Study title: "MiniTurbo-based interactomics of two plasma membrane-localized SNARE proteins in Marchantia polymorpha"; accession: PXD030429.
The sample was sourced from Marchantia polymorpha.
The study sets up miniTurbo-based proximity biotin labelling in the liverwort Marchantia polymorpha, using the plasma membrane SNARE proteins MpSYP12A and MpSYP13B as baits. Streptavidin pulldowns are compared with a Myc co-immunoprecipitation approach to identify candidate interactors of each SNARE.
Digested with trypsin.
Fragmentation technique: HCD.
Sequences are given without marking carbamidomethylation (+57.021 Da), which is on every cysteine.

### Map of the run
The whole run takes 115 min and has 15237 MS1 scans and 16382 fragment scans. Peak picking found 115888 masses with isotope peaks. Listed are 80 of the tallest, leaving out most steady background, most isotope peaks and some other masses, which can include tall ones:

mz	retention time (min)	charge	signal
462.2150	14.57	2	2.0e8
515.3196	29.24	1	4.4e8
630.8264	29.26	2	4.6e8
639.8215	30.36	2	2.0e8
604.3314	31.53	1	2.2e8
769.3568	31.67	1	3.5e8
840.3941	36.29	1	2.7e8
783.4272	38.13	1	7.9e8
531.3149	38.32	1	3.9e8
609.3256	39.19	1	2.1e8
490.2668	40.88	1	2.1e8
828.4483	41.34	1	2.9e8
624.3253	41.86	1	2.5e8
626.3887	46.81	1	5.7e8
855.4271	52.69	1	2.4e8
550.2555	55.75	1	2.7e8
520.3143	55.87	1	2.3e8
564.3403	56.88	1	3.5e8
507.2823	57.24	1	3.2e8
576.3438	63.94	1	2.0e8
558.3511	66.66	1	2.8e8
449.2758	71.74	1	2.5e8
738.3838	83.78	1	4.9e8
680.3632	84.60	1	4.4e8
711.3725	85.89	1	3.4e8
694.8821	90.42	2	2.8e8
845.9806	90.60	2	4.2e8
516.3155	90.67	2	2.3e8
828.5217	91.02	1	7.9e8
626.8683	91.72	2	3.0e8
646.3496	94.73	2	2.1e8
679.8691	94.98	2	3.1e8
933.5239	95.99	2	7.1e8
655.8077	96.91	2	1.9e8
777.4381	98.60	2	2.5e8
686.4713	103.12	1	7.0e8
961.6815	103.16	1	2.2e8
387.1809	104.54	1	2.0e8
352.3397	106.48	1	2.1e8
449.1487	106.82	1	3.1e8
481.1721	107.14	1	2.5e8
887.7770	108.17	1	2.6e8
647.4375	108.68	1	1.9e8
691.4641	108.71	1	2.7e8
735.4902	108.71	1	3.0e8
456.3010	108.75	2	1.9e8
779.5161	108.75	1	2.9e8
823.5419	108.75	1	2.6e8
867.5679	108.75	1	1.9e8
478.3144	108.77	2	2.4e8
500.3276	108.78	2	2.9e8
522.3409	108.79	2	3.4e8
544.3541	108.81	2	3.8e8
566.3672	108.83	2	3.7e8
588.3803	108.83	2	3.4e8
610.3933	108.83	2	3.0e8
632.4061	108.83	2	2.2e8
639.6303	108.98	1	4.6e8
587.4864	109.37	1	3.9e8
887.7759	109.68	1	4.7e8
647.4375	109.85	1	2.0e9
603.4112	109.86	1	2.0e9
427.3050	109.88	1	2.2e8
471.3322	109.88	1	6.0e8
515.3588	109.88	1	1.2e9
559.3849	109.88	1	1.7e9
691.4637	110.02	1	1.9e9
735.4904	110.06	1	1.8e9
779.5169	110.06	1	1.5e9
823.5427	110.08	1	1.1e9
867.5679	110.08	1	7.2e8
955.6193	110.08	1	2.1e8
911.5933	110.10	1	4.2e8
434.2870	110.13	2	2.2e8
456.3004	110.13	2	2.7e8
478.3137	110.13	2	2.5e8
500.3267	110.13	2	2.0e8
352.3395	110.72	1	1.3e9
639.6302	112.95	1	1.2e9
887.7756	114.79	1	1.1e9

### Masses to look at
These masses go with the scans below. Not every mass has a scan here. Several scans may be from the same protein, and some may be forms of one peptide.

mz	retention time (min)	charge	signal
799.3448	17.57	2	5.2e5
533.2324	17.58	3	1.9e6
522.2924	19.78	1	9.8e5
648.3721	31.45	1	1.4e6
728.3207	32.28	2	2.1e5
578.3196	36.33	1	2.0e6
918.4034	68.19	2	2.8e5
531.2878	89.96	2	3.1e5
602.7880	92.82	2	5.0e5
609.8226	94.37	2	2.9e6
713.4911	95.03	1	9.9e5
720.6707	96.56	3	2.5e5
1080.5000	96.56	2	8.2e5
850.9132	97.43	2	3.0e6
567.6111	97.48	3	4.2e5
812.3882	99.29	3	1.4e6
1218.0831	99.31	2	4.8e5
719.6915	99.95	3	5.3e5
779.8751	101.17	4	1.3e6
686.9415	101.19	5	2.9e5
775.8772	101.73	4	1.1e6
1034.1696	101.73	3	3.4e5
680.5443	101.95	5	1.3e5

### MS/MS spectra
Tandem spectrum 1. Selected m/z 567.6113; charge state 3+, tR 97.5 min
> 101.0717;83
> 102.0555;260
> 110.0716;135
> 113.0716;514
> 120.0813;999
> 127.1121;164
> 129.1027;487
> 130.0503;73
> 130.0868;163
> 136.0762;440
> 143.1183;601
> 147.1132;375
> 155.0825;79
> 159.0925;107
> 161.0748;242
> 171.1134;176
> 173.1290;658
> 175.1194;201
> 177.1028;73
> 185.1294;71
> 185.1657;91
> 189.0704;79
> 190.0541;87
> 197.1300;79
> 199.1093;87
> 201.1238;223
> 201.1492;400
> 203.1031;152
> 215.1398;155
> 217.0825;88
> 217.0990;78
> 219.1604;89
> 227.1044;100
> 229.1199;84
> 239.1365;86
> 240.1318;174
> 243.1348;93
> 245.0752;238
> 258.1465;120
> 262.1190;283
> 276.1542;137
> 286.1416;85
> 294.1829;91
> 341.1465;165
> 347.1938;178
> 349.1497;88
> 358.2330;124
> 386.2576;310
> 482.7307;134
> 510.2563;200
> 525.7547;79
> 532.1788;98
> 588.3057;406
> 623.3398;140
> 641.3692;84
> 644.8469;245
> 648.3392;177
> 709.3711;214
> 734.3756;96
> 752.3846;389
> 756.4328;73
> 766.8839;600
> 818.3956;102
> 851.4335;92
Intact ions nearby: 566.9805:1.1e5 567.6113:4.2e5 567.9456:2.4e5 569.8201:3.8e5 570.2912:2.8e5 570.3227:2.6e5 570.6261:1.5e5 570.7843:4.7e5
Assignment: FNFPENTVELYAEK
Chance of being right: 0.99
Could also be: none close
Explained peaks:
102.0555	imm(E)
120.0813	imm(F)
129.1027	y1-H2O
130.0868	y1-NH3
136.0762	imm(Y)
147.1132	y1
258.1465	y2-H2O
262.1190	b2
276.1542	y2
341.1465	PEN internal
347.1938	y3
510.2563	y4
623.3398	y5
734.3756	y6-H2O
752.3846	y6

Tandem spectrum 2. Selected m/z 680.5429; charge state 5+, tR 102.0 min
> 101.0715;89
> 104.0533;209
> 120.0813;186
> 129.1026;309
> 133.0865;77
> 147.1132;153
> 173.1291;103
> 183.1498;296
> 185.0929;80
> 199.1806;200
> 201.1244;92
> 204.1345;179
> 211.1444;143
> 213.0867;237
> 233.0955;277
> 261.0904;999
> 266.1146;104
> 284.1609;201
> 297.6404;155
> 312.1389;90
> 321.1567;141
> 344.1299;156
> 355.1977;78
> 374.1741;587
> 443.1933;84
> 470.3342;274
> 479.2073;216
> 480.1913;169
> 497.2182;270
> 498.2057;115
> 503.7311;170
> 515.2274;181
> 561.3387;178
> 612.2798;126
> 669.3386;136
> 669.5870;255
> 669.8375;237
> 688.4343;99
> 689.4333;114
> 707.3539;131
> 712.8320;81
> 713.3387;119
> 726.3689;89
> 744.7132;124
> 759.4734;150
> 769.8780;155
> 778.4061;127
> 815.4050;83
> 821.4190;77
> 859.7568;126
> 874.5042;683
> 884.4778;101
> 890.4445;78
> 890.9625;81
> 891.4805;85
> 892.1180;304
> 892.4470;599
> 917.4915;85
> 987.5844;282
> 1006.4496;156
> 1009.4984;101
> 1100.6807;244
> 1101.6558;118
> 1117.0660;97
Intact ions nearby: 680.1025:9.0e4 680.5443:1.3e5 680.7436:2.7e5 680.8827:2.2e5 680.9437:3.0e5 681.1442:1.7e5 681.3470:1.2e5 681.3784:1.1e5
Assignment: QGPMTPLPDMVTIHTPKEEEEFAMKPFIGK
Chance of being right: 0.90
Could also be: none close
Explained peaks:
101.0715	a1
104.0533	imm(M)
120.0813	imm(F)
129.1026	y1-H2O
147.1132	y1
204.1345	y2
266.1146	b3-NH3
344.1299	PDM internal
355.1977	PKE internal
443.1933	PDMV internal
497.2182	b5-H2O
498.2057	b5-NH3
515.2274	b5
561.3387	y5
612.2798	b6
689.4333	y6
707.3539	b7-H2O
744.7132	y19^3
821.4190	y21^3
859.7568	y22^3
890.4445	y15^2
892.1180	y23^3
892.4470	y23^3+i
1009.4984	y17^2

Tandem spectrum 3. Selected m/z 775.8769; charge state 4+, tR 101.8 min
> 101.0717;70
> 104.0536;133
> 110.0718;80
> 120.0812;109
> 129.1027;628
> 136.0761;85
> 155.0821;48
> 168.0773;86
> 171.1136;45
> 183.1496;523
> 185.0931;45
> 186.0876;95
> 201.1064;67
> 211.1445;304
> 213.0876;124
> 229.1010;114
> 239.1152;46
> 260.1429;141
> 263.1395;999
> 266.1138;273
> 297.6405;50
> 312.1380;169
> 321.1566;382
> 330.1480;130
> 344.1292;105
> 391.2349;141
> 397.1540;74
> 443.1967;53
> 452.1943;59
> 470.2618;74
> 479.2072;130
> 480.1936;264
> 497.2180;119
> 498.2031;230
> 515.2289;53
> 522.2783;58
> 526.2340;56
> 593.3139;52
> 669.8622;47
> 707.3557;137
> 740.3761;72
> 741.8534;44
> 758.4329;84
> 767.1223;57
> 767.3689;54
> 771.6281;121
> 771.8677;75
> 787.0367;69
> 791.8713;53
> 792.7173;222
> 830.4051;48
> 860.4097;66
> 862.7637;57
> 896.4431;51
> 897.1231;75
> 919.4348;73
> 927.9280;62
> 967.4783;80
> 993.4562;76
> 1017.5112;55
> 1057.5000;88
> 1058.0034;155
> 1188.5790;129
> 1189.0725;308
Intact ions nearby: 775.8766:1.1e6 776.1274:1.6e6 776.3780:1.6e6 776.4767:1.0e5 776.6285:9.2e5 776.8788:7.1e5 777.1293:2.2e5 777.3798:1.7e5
Against scan 2, this peptide measures about 298.20 Da lighter. Recurring here: that scan's b5. Shifted by that mass, divided by the ion's charge: that scan's y5 to 263.1395 (y2 here), y6 to 391.2349 (y3 here), y17^2 to 860.4097 (y14^2 here), y23^3 to 792.7173 (y20^3 here).
Assignment: QGPMTPLPDMVTIHTPKEEEEFAMKPF
Chance of being right: 0.99
Could also be: none close
Explained peaks:
101.0717	a1
104.0536	imm(M)
110.0718	imm(H)
120.0812	imm(F)
155.0821	GP internal
168.0773	b2-H2O
183.1496	PL-CO internal
185.0931	PD-CO internal
186.0876	b2
201.1064	PM-CO internal
211.1445	PL internal
213.0876	PD internal
229.1010	PM internal
239.1152	HT internal
260.1429	MK internal
263.1395	y2
266.1138	b3-NH3
312.1380	PMT-H2O internal
330.1480	PMT internal
344.1292	PDM internal
391.2349	y3
397.1540	b4-NH3
443.1967	PDMV internal
497.2180	b5-H2O
498.2031	b5-NH3
515.2289	b5
522.2783	y4
593.3139	y5
707.3557	b7-H2O
740.3761	y6
771.6281	p-NH3^4
791.8713	y13^2
792.7173	y20^3
830.4051	y21^3
860.4097	y14^2
862.7637	y22^3
896.4431	y23^3
919.4348	b9-H2O
967.4783	y16^2
1188.5790	y20^2
1189.0725	y20^2+i

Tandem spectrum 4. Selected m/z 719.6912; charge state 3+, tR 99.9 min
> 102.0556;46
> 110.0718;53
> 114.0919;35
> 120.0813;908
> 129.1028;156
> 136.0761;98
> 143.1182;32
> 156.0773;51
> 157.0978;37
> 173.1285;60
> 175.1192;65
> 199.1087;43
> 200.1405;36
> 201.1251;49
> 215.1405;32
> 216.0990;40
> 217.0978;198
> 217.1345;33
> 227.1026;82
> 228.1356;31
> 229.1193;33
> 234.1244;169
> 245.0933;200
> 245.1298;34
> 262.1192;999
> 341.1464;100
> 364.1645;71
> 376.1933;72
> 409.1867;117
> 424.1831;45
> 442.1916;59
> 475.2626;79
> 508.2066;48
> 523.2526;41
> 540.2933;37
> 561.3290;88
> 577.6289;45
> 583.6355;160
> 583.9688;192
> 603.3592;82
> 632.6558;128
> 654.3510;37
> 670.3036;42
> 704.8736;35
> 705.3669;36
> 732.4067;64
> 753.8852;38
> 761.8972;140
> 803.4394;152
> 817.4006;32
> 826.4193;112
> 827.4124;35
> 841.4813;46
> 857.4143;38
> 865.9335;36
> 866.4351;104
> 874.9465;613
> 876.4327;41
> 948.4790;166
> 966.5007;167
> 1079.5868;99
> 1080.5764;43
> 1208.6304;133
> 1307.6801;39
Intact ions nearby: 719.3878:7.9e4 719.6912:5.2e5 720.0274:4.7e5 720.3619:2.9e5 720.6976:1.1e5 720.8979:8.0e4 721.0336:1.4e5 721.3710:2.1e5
Compared with scan 1, the neutral mass is about 456.24 Da heavier. Shared peaks include scan 1's b2. Moved by the same mass: that scan's y1 to 603.3592 (y5 here), y2 to 732.4067 (y6 here), y3 to 803.4394 (y7 here), y4 to 966.5007 (y8 here), y5 to 1079.5868 (y9 here).
Assignment: FNFPENTVELYAEKVNSR
Chance of being right: 0.99
Could also be: none close
Explained peaks:
102.0556	imm(E)
120.0813	imm(F)
136.0761	imm(Y)
173.1285	TV-CO internal
175.1192	y1
199.1087	PE-CO internal
201.1251	TV internal
216.0990	NT internal
217.1345	FP-CO internal
227.1026	PE internal
229.1193	VE internal
234.1244	a2
245.0933	b2-NH3
245.1298	FP internal
262.1192	b2
341.1464	PEN internal
376.1933	y3
409.1867	b3
442.1916	PENT internal
475.2626	y4
540.2933	y9^2
583.6355	y15^3
583.9688	y15^3+i
603.3592	y5
632.6558	y16^3
654.3510	y11^2
670.3036	PENTVE internal
704.8736	y12^2
732.4067	y6
761.8972	y13^2
803.4394	y7
826.4193	y14^2
865.9335	y15-H2O^2
866.4351	y15-NH3^2
874.9465	y15^2
966.5007	y8
1079.5868	y9
1208.6304	y10

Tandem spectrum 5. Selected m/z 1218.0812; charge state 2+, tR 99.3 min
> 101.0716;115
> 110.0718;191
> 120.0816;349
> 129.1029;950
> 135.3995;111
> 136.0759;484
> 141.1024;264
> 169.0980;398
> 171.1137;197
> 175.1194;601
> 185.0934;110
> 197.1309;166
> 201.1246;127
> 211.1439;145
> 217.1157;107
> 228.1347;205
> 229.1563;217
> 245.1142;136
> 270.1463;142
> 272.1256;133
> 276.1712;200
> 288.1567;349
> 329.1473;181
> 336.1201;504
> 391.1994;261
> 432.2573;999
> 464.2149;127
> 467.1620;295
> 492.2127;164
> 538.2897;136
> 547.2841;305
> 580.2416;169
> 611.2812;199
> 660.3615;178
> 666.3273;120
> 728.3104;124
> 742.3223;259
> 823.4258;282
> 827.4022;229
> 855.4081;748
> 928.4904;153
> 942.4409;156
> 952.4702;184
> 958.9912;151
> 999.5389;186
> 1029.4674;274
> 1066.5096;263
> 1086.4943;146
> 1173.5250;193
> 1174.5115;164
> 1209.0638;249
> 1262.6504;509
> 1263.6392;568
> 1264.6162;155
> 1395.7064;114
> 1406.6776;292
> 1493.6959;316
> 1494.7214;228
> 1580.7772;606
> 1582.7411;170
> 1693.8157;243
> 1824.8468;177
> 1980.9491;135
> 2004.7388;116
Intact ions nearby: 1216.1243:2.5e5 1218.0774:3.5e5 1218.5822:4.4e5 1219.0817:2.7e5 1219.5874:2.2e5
Assignment: FKDGYMISSGSPVNEYIDSAVR
Chance of being right: 0.99
Could also be: none close
Explained peaks:
120.0816	imm(F)
136.0759	imm(Y)
171.1137	AV internal
175.1194	y1
185.0934	SP internal
201.1246	IS internal
270.1463	ISS-H2O internal
276.1712	b2
288.1567	ISS internal
329.1473	SGSP internal
336.1201	DGY internal
391.1994	b3
432.2573	y4
464.2149	KDGY internal
467.1620	DGYM internal
547.2841	y5
611.2812	b5
660.3615	y6
666.3273	y12-H2O^2
742.3223	b6
823.4258	y7
855.4081	b7
942.4409	b8
952.4702	y8
1029.4674	b9
1066.5096	y9
1086.4943	b10
1173.5250	b11
1209.0638	p-H2O^2
1262.6504	y11
1406.6776	y13
1493.6959	y14
1580.7772	y15
1693.8157	y16
1824.8468	y17

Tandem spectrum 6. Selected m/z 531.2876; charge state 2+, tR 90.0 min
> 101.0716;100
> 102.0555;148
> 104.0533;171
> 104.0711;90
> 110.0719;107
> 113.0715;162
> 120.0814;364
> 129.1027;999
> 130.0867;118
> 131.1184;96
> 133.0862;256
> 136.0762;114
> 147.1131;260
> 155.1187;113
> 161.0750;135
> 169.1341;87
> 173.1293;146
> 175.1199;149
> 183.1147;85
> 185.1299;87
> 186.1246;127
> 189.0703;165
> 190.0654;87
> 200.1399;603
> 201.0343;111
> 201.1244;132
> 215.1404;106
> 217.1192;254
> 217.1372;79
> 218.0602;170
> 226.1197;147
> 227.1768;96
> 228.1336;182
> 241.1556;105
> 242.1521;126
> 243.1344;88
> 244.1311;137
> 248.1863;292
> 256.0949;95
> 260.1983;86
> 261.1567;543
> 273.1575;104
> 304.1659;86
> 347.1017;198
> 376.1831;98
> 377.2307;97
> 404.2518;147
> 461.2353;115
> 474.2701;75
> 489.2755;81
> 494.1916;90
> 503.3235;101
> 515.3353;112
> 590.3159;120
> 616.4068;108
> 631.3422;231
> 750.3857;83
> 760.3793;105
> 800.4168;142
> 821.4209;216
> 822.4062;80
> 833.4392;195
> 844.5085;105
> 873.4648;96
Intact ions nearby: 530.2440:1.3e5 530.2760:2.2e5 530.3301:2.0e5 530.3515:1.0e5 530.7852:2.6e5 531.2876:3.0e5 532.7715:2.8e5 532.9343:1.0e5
Assignment: GCEVIVSGKL
Chance of being right: 0.90
Could also be: none close
Explained peaks:
102.0555	imm(E)
190.0654	a2
218.0602	b2
260.1983	y2
347.1017	b3
404.2518	y4
503.3235	y5
616.4068	y6
844.5085	y8
Likely also present: NLDKTIDNK (2+), giving y1 147.1131, b2 228.1336, y2 261.1567, y3 376.1831, y5 590.3159, b7 800.4168, y7 833.4392

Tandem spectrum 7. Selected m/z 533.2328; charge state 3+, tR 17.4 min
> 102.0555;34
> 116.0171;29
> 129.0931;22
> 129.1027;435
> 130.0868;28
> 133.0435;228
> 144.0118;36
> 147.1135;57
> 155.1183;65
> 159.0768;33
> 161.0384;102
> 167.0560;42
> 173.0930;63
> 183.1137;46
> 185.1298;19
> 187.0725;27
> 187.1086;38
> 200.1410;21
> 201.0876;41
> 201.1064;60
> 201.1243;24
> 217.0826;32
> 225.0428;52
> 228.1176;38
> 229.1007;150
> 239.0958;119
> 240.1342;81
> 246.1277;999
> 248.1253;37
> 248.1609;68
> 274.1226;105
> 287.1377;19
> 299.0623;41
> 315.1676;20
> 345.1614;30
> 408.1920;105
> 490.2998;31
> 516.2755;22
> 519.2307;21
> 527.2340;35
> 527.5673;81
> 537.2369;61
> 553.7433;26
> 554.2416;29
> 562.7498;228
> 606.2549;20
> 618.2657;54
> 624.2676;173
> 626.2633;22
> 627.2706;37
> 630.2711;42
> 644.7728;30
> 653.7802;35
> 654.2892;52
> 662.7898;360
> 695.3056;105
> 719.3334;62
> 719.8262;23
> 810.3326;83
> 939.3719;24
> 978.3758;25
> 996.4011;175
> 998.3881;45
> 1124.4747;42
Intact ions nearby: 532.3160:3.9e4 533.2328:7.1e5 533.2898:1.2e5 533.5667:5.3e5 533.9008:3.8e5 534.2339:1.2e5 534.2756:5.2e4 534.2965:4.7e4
Assignment: CIAEKGEDASECTK
Chance of being right: 0.99
Could also be: none close
Explained peaks:
102.0555	imm(E)
129.1027	y1-H2O
130.0868	y1-NH3
133.0435	a1
147.1135	y1
159.0768	AS internal
173.0930	AE-CO internal
185.1298	IA internal
187.0725	GE internal
201.0876	AE internal
217.0826	SE internal
246.1277	a2
248.1609	y2
274.1226	b2
315.1676	EKG internal
345.1614	b3
408.1920	y3
527.2340	p-H2O^3
537.2369	y4
553.7433	y10-H2O^2
554.2416	y10-NH3^2
562.7498	y10^2
606.2549	y5-H2O
618.2657	y11-H2O^2
624.2676	y5
627.2706	y11^2
653.7802	y12-H2O^2
662.7898	y12^2
695.3056	y6
719.3334	y13^2
810.3326	y7
939.3719	y8
996.4011	y9

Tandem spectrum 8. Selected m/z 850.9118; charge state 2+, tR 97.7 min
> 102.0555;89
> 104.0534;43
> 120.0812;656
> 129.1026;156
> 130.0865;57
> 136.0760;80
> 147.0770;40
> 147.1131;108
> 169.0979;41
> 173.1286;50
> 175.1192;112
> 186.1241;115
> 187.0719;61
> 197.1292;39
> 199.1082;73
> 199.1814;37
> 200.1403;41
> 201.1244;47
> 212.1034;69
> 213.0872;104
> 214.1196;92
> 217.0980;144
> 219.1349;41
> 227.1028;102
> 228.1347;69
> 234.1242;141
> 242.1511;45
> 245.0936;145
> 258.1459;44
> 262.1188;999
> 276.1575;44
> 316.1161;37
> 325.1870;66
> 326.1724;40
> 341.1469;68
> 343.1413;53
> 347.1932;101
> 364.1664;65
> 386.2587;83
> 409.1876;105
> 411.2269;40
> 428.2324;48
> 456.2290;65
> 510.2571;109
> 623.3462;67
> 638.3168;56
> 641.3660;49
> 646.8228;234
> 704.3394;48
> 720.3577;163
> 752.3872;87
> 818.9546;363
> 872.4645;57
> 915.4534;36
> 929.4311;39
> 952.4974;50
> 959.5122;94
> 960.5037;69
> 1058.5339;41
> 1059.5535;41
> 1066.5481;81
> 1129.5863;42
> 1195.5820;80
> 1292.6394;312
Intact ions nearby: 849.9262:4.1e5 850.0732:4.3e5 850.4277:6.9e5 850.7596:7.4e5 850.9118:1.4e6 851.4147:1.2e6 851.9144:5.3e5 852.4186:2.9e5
Same neutral mass as scan 1, in a different charge state and at about the same time. Shared peaks include that scan's b2, y1, y2, y3, y4, y5 and y6.
Assignment: FNFPENTVELYAEK
Chance of being right: 0.99
Could also be: none close
Explained peaks:
102.0555	imm(E)
120.0812	imm(F)
129.1026	y1-H2O
130.0865	y1-NH3
136.0760	imm(Y)
147.1131	y1
173.1286	TV-CO internal
199.1082	PE-CO internal
201.1244	TV internal
227.1028	PE internal
234.1242	a2
245.0936	b2-NH3
258.1459	y2-H2O
262.1188	b2
276.1575	y2
341.1469	PEN internal
347.1932	y3
409.1876	b3
510.2571	y4
623.3462	y5
646.8228	y11^2
720.3577	y12^2
752.3872	y6
952.4974	y8
1066.5481	y9
1195.5820	y10
1292.6394	y11

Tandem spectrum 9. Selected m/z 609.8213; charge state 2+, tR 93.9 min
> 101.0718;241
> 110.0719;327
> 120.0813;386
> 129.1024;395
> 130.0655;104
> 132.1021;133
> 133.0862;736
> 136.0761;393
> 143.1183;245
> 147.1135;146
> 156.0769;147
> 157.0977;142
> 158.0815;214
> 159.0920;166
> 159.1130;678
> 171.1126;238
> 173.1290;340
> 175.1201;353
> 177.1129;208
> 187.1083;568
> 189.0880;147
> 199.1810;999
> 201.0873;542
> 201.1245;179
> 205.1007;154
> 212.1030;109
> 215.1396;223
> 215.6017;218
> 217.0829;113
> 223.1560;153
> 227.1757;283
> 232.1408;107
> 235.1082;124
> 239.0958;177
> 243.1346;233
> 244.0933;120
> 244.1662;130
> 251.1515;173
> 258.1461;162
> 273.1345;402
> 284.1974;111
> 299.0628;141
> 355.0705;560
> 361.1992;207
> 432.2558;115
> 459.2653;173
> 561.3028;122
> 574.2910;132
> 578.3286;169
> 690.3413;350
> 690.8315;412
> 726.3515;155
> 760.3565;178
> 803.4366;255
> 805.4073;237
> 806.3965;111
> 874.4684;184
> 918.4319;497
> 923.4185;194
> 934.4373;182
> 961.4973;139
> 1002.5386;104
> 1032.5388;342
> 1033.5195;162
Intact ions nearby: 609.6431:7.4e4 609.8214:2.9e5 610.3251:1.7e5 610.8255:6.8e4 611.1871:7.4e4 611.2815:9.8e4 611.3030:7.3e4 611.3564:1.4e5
Assignment: SVASAIEEGVTR
Chance of being right: 0.99
Could also be: none close
Explained peaks:
159.1130	a2
175.1201	y1
187.1083	b2
258.1461	b3
432.2558	y4
561.3028	y5
690.3413	y6
803.4366	y7
874.4684	y8
961.4973	y9
1032.5388	y10

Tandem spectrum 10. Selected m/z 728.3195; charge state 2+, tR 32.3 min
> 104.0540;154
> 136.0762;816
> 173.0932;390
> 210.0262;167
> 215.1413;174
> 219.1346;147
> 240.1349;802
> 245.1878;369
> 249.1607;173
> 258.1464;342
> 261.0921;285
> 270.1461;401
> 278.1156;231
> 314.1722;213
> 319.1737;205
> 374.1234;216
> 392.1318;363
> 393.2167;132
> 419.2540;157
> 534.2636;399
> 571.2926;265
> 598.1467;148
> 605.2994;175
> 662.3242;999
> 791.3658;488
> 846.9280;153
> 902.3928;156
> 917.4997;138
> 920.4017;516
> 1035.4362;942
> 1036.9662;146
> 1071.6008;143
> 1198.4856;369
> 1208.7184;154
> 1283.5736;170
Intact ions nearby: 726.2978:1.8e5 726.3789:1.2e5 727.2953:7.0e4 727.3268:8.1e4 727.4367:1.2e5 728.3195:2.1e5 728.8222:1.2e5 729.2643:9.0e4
Assignment: GSLYDEEGASQSGR
Chance of being right: 0.99
Could also be: none close
Explained peaks:
136.0762	imm(Y)
240.1349	b3-H2O
258.1464	b3
319.1737	y3
374.1234	DEE internal
534.2636	y5
605.2994	y6
662.3242	y7
791.3658	y8
902.3928	y9-H2O
920.4017	y9
1035.4362	y10
1198.4856	y11

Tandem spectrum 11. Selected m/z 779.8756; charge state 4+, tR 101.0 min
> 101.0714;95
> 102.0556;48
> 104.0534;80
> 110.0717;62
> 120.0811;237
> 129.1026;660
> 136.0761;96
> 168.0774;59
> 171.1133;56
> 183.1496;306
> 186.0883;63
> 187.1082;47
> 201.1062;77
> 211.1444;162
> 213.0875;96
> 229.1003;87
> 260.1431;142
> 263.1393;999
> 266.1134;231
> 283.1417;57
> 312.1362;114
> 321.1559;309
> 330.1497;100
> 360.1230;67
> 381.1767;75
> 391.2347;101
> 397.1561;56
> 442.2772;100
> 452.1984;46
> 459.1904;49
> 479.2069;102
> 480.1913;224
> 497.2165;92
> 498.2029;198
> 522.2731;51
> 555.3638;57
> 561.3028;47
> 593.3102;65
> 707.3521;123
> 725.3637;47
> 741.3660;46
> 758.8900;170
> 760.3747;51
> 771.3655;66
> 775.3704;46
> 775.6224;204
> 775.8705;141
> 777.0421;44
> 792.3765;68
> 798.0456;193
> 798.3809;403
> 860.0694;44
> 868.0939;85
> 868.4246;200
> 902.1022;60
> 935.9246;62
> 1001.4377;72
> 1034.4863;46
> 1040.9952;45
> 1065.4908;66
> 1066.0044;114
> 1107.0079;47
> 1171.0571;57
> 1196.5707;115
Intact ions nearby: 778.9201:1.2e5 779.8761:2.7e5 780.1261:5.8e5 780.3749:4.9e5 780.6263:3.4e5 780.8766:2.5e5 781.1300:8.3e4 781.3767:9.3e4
Compared with scan 3, this peptide measures about 15.99 Da heavier. Recurring here: scan 3's b2, y2, y3, y4 and y5. Shifted by that mass, divided by the ion's charge: scan 3's y20^2 to 1196.5707, y20^3 to 798.0456, y22^3 to 868.0939.
Assignment: QGPMTPLPDM[Oxidation]VTIHTPKEEEEFAMKPF
Chance of being right: 0.90
Could also be: none close
Explained peaks:
101.0714	a1
102.0556	imm(E)
104.0534	imm(M)
110.0717	imm(H)
120.0811	imm(F)
168.0774	b2-H2O
183.1496	PL-CO internal
186.0883	b2
201.1062	PM-CO internal
211.1444	PL internal
213.0875	PD internal
229.1003	PM internal
260.1431	MK internal
263.1393	y2
266.1134	b3-NH3
283.1417	b3
312.1362	PMT-H2O internal
330.1497	PMT internal
360.1230	PDM[Oxidation] internal
391.2347	y3
397.1561	b4-NH3
459.1904	PDM[Oxidation]V internal
497.2165	b5-H2O
498.2029	b5-NH3
522.2731	y4
593.3102	y5
707.3521	b7-H2O
725.3637	b7
741.3660	y12^2
775.3704	p-H2O^4
775.6224	p-NH3^4
775.8705	p-NH3^4+i
798.0456	y20^3
798.3809	y20^3+i
868.0939	y22^3
868.4246	y22^3+i
1196.5707	y20^2

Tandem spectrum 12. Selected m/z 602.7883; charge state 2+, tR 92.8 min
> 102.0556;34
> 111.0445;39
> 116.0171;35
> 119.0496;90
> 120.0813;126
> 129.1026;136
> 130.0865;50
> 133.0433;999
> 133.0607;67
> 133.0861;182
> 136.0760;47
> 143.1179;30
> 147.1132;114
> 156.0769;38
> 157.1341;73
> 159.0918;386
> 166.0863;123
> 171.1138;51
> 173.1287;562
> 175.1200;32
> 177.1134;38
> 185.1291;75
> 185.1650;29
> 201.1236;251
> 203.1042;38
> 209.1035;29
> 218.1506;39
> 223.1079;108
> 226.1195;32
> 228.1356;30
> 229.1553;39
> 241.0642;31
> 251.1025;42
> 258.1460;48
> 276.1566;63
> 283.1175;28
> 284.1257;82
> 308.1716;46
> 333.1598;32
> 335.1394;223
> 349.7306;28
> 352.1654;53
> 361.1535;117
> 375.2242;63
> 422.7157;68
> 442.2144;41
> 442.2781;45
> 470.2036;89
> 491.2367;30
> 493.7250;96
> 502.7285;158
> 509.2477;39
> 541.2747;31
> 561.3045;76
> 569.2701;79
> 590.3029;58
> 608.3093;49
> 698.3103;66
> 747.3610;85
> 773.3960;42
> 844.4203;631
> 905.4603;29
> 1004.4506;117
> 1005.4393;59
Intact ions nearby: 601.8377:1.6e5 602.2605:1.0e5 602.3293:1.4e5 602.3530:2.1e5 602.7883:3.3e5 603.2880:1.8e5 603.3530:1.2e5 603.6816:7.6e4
Assignment: SLCPGEWVEK
Chance of being right: 0.99
Could also be: none close
Explained peaks:
102.0556	imm(E)
129.1026	y1-H2O
130.0865	y1-NH3
133.0433	imm(C(cam))
147.1132	y1
159.0918	imm(W)
173.1287	a2
201.1236	b2
258.1460	y2-H2O
276.1566	y2
284.1257	PGE internal
333.1598	a3
361.1535	b3
375.2242	y3
422.7157	y7^2
470.2036	PGEW internal
493.7250	y8-H2O^2
502.7285	y8^2
561.3045	y4
569.2701	PGEWV internal
698.3103	PGEWVE internal
747.3610	y6
844.4203	y7
1004.4506	y8

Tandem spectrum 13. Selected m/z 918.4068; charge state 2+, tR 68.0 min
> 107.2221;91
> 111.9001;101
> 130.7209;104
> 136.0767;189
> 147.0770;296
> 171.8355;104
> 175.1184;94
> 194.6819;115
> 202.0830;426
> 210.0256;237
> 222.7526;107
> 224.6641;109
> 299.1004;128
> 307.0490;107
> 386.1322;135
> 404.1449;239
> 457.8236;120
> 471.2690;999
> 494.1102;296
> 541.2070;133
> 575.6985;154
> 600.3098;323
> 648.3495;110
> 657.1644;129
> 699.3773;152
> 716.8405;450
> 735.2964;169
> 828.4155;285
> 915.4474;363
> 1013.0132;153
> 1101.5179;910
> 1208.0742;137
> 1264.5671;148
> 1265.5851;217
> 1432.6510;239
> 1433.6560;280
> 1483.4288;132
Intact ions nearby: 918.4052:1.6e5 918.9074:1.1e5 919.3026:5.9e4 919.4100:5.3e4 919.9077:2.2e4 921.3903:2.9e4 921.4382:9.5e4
Assignment: NSDSPAYGESEVEPAQR
Chance of being right: 0.99
Could also be: none close
Explained peaks:
136.0767	imm(Y)
175.1184	y1
202.0830	b2
299.1004	b3-H2O
386.1322	b4-H2O
404.1449	b4
471.2690	y4
600.3098	y5
699.3773	y6
716.8405	y13^2
735.2964	b7
828.4155	y7
915.4474	y8
1101.5179	y10
1264.5671	y11
1432.6510	y13
1433.6560	y13+i

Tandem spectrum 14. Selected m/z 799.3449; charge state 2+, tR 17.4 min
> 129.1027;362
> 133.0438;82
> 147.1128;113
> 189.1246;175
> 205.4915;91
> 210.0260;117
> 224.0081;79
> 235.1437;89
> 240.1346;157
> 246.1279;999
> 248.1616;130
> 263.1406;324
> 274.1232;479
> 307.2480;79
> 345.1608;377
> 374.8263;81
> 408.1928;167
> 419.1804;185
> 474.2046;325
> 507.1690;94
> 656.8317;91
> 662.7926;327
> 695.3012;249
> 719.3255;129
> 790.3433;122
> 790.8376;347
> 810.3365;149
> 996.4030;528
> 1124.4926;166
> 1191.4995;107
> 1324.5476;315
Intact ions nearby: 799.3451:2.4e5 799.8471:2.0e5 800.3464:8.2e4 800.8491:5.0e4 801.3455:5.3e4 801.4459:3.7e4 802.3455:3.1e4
Same neutral mass as scan 7, in a different charge state and at about the same time. Recurring here: that scan's y1, y2, y3, y6, y7, y9, y12^2 and y13^2.
Assignment: CIAEKGEDASECTK
Chance of being right: 0.99
Could also be: none close
Explained peaks:
129.1027	y1-H2O
133.0438	a1
147.1128	y1
246.1279	a2
248.1616	y2
274.1232	b2
345.1608	b3
408.1928	y3
474.2046	b4
662.7926	y12^2
695.3012	y6
719.3255	y13^2
790.3433	p-H2O^2
790.8376	p-NH3^2
810.3365	y7
996.4030	y9
1124.4926	y10

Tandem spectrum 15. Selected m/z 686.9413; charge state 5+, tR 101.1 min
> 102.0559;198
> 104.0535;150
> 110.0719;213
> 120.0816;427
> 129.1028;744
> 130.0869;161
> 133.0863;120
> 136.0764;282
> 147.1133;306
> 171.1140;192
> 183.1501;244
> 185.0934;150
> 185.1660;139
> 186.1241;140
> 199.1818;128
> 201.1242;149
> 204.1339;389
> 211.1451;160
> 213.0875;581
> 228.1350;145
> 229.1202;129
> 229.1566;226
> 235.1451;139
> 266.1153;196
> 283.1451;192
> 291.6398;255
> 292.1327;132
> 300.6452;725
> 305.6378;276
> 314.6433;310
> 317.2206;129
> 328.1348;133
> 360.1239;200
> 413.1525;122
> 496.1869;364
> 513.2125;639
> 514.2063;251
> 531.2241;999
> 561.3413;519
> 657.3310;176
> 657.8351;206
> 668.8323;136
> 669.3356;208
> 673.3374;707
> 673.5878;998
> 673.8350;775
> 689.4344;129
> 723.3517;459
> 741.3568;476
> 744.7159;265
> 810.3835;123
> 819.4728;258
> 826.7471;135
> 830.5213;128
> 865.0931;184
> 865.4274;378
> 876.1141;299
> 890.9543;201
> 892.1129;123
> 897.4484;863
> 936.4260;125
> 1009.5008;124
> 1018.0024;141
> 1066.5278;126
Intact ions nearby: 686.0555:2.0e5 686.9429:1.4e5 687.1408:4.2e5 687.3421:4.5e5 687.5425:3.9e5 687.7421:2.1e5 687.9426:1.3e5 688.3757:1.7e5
Against scan 2, this peptide measures about 31.99 Da heavier. Recurring here: that scan's y1, y2, y5, y6, y17^2 and y19^3.
Assignment: QGPM[Oxidation]TPLPDM[Oxidation]VTIHTPKEEEEFAMKPFIGK
Chance of being right: 0.65
Could also be: QGPM[Oxidation]TPLPDMVTIHTPKEEEEFAM[Oxidation]KPFIGK, probability 0.25
The site of the modification is ambiguous.
Explained peaks (top candidate):
102.0559	imm(E)
104.0535	imm(M)
110.0719	imm(H)
120.0816	imm(F)
129.1028	y1-H2O
130.0869	y1-NH3
147.1133	y1
171.1140	IG internal
183.1501	PL-CO internal
185.0934	PD-CO internal
186.1241	y2-H2O
201.1242	VT internal
204.1339	y2
211.1451	PL internal
213.0875	PD internal
266.1153	b3-NH3
283.1451	b3
317.2206	y3
360.1239	PDM[Oxidation] internal
413.1525	b4-NH3
513.2125	b5-H2O
514.2063	b5-NH3
531.2241	b5
561.3413	y5
669.3356	b18^3
673.3374	y17^3
689.4344	y6
723.3517	b7-H2O
741.3568	b7
744.7159	y19^3
826.7471	y21^3
865.0931	y22^3
865.4274	y22^3+i
897.4484	y23^3
936.4260	b9-NH3
1009.5008	y17^2

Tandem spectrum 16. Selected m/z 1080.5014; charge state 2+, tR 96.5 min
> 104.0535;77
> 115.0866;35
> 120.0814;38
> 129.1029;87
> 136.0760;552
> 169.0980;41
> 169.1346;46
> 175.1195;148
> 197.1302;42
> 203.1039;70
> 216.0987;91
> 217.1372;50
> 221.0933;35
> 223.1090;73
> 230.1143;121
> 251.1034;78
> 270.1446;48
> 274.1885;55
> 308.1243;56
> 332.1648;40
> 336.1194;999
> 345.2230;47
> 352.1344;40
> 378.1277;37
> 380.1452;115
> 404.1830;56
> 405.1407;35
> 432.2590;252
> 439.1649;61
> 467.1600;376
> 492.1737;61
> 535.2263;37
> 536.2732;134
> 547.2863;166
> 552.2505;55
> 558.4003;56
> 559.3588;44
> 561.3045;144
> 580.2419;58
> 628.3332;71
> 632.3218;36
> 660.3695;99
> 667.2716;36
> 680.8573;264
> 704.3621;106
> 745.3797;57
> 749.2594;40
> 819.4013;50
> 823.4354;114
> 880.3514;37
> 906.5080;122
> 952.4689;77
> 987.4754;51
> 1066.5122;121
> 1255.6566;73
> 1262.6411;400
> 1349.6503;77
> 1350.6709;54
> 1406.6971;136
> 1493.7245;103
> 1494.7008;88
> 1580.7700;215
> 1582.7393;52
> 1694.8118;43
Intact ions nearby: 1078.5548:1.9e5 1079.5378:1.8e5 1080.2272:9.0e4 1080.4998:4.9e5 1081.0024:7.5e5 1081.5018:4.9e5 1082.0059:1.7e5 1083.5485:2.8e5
Relative to scan 5, this peptide measures about 275.16 Da lighter. The peaks in common include scan 5's y6, y7, y8, y9, y11, y13, y14 and y15. Shifted by that mass: that scan's b5 to 336.1194 (b3 here), b6 to 467.1600 (b4 here), b7 to 580.2419 (b5 here), b8 to 667.2716 (b6 here).
Assignment: DGYMISSGSPVNEYIDSAVR
Chance of being right: 0.99
Could also be: none close
Explained peaks:
104.0535	imm(M)
136.0760	imm(Y)
169.1346	PV-CO internal
175.1195	y1
197.1302	PV internal
221.0933	GY internal
274.1885	y2
308.1243	a3
332.1648	MIS internal
336.1194	b3
345.2230	y3
352.1344	GYM internal
432.2590	y4
439.1649	a4
467.1600	b4
547.2863	y5
552.2505	a5
580.2419	b5
660.3695	y6
667.2716	b6
823.4354	y7
880.3514	b9-H2O
952.4689	y8
1066.5122	y9
1262.6411	y11
1349.6503	y12
1406.6971	y13
1493.7245	y14
1580.7700	y15

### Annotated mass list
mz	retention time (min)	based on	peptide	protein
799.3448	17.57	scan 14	CIAEKGEDASECTK	Uncharacterized protein (A0A176VRU7)
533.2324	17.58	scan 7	CIAEKGEDASECTK	Uncharacterized protein (A0A176VRU7)
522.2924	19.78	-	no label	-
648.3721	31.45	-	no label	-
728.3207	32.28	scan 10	GSLYDEEGASQSGR	Uncharacterized protein (A0A176WGK5)
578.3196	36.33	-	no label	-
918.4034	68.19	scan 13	NSDSPAYGESEVEPAQR	Uncharacterized protein (A0A176WGK5)
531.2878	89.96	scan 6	GCEVIVSGKL	30S ribosomal protein S3, chloroplastic (A0A176VRR6)
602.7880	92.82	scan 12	SLCPGEWVEK	Uncharacterized protein (A0A176VRU7)
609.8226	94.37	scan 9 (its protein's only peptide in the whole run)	SVASAIEEGVTR	Uncharacterized protein (A0A176VLW4) (rests on one peptide)
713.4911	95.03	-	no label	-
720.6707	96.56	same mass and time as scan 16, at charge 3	DGYMISSGSPVNEYIDSAVR	30S ribosomal protein S3, chloroplastic (A0A176VRR6)
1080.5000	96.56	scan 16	DGYMISSGSPVNEYIDSAVR	30S ribosomal protein S3, chloroplastic (A0A176VRR6)
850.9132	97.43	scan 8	FNFPENTVELYAEK	30S ribosomal protein S3, chloroplastic (A0A176VRR6)
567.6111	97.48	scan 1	FNFPENTVELYAEK	30S ribosomal protein S3, chloroplastic (A0A176VRR6)
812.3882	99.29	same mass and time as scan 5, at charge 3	FKDGYMISSGSPVNEYIDSAVR	30S ribosomal protein S3, chloroplastic (A0A176VRR6)
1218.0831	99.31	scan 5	FKDGYMISSGSPVNEYIDSAVR	30S ribosomal protein S3, chloroplastic (A0A176VRR6)
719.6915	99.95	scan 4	FNFPENTVELYAEKVNSR	30S ribosomal protein S3, chloroplastic (A0A176VRR6)
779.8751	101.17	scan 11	QGPMTPLPDM[Oxidation]VTIHTPKEEEEFAMKPF	30S ribosomal protein S3, chloroplastic (A0A176VRR6)
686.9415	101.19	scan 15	QGPM[Oxidation]TPLPDM[Oxidation]VTIHTPKEEEEFAMKPFIGK (site uncertain)	30S ribosomal protein S3, chloroplastic (A0A176VRR6)
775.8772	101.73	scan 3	QGPMTPLPDMVTIHTPKEEEEFAMKPF	30S ribosomal protein S3, chloroplastic (A0A176VRR6)
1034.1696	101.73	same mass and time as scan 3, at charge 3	QGPMTPLPDMVTIHTPKEEEEFAMKPF	30S ribosomal protein S3, chloroplastic (A0A176VRR6)
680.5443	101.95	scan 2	QGPMTPLPDMVTIHTPKEEEEFAMKPFIGK	30S ribosomal protein S3, chloroplastic (A0A176VRR6)

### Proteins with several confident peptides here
- Scans 1, 2, 3, 4, 5, 6, 8, 11, 15 and 16: 7 peptides of 30S ribosomal protein S3, chloroplastic (AXG93_2930s1060, A0A176VRR6). These scans cover residues 105-122, 161-170, 180-201 and 226-255 of its 260 residues.
- Scans 7, 12 and 14: 2 peptides of Uncharacterized protein (AXG93_4316s1260, A0A176VRU7). These scans cover residues 162-175 and 182-191 of its 205 residues.
- Scans 10 and 13: 2 peptides of Uncharacterized protein (AXG93_3017s1310, A0A176WGK5). These scans cover residues 828-841 and 928-944 of its 1229 residues.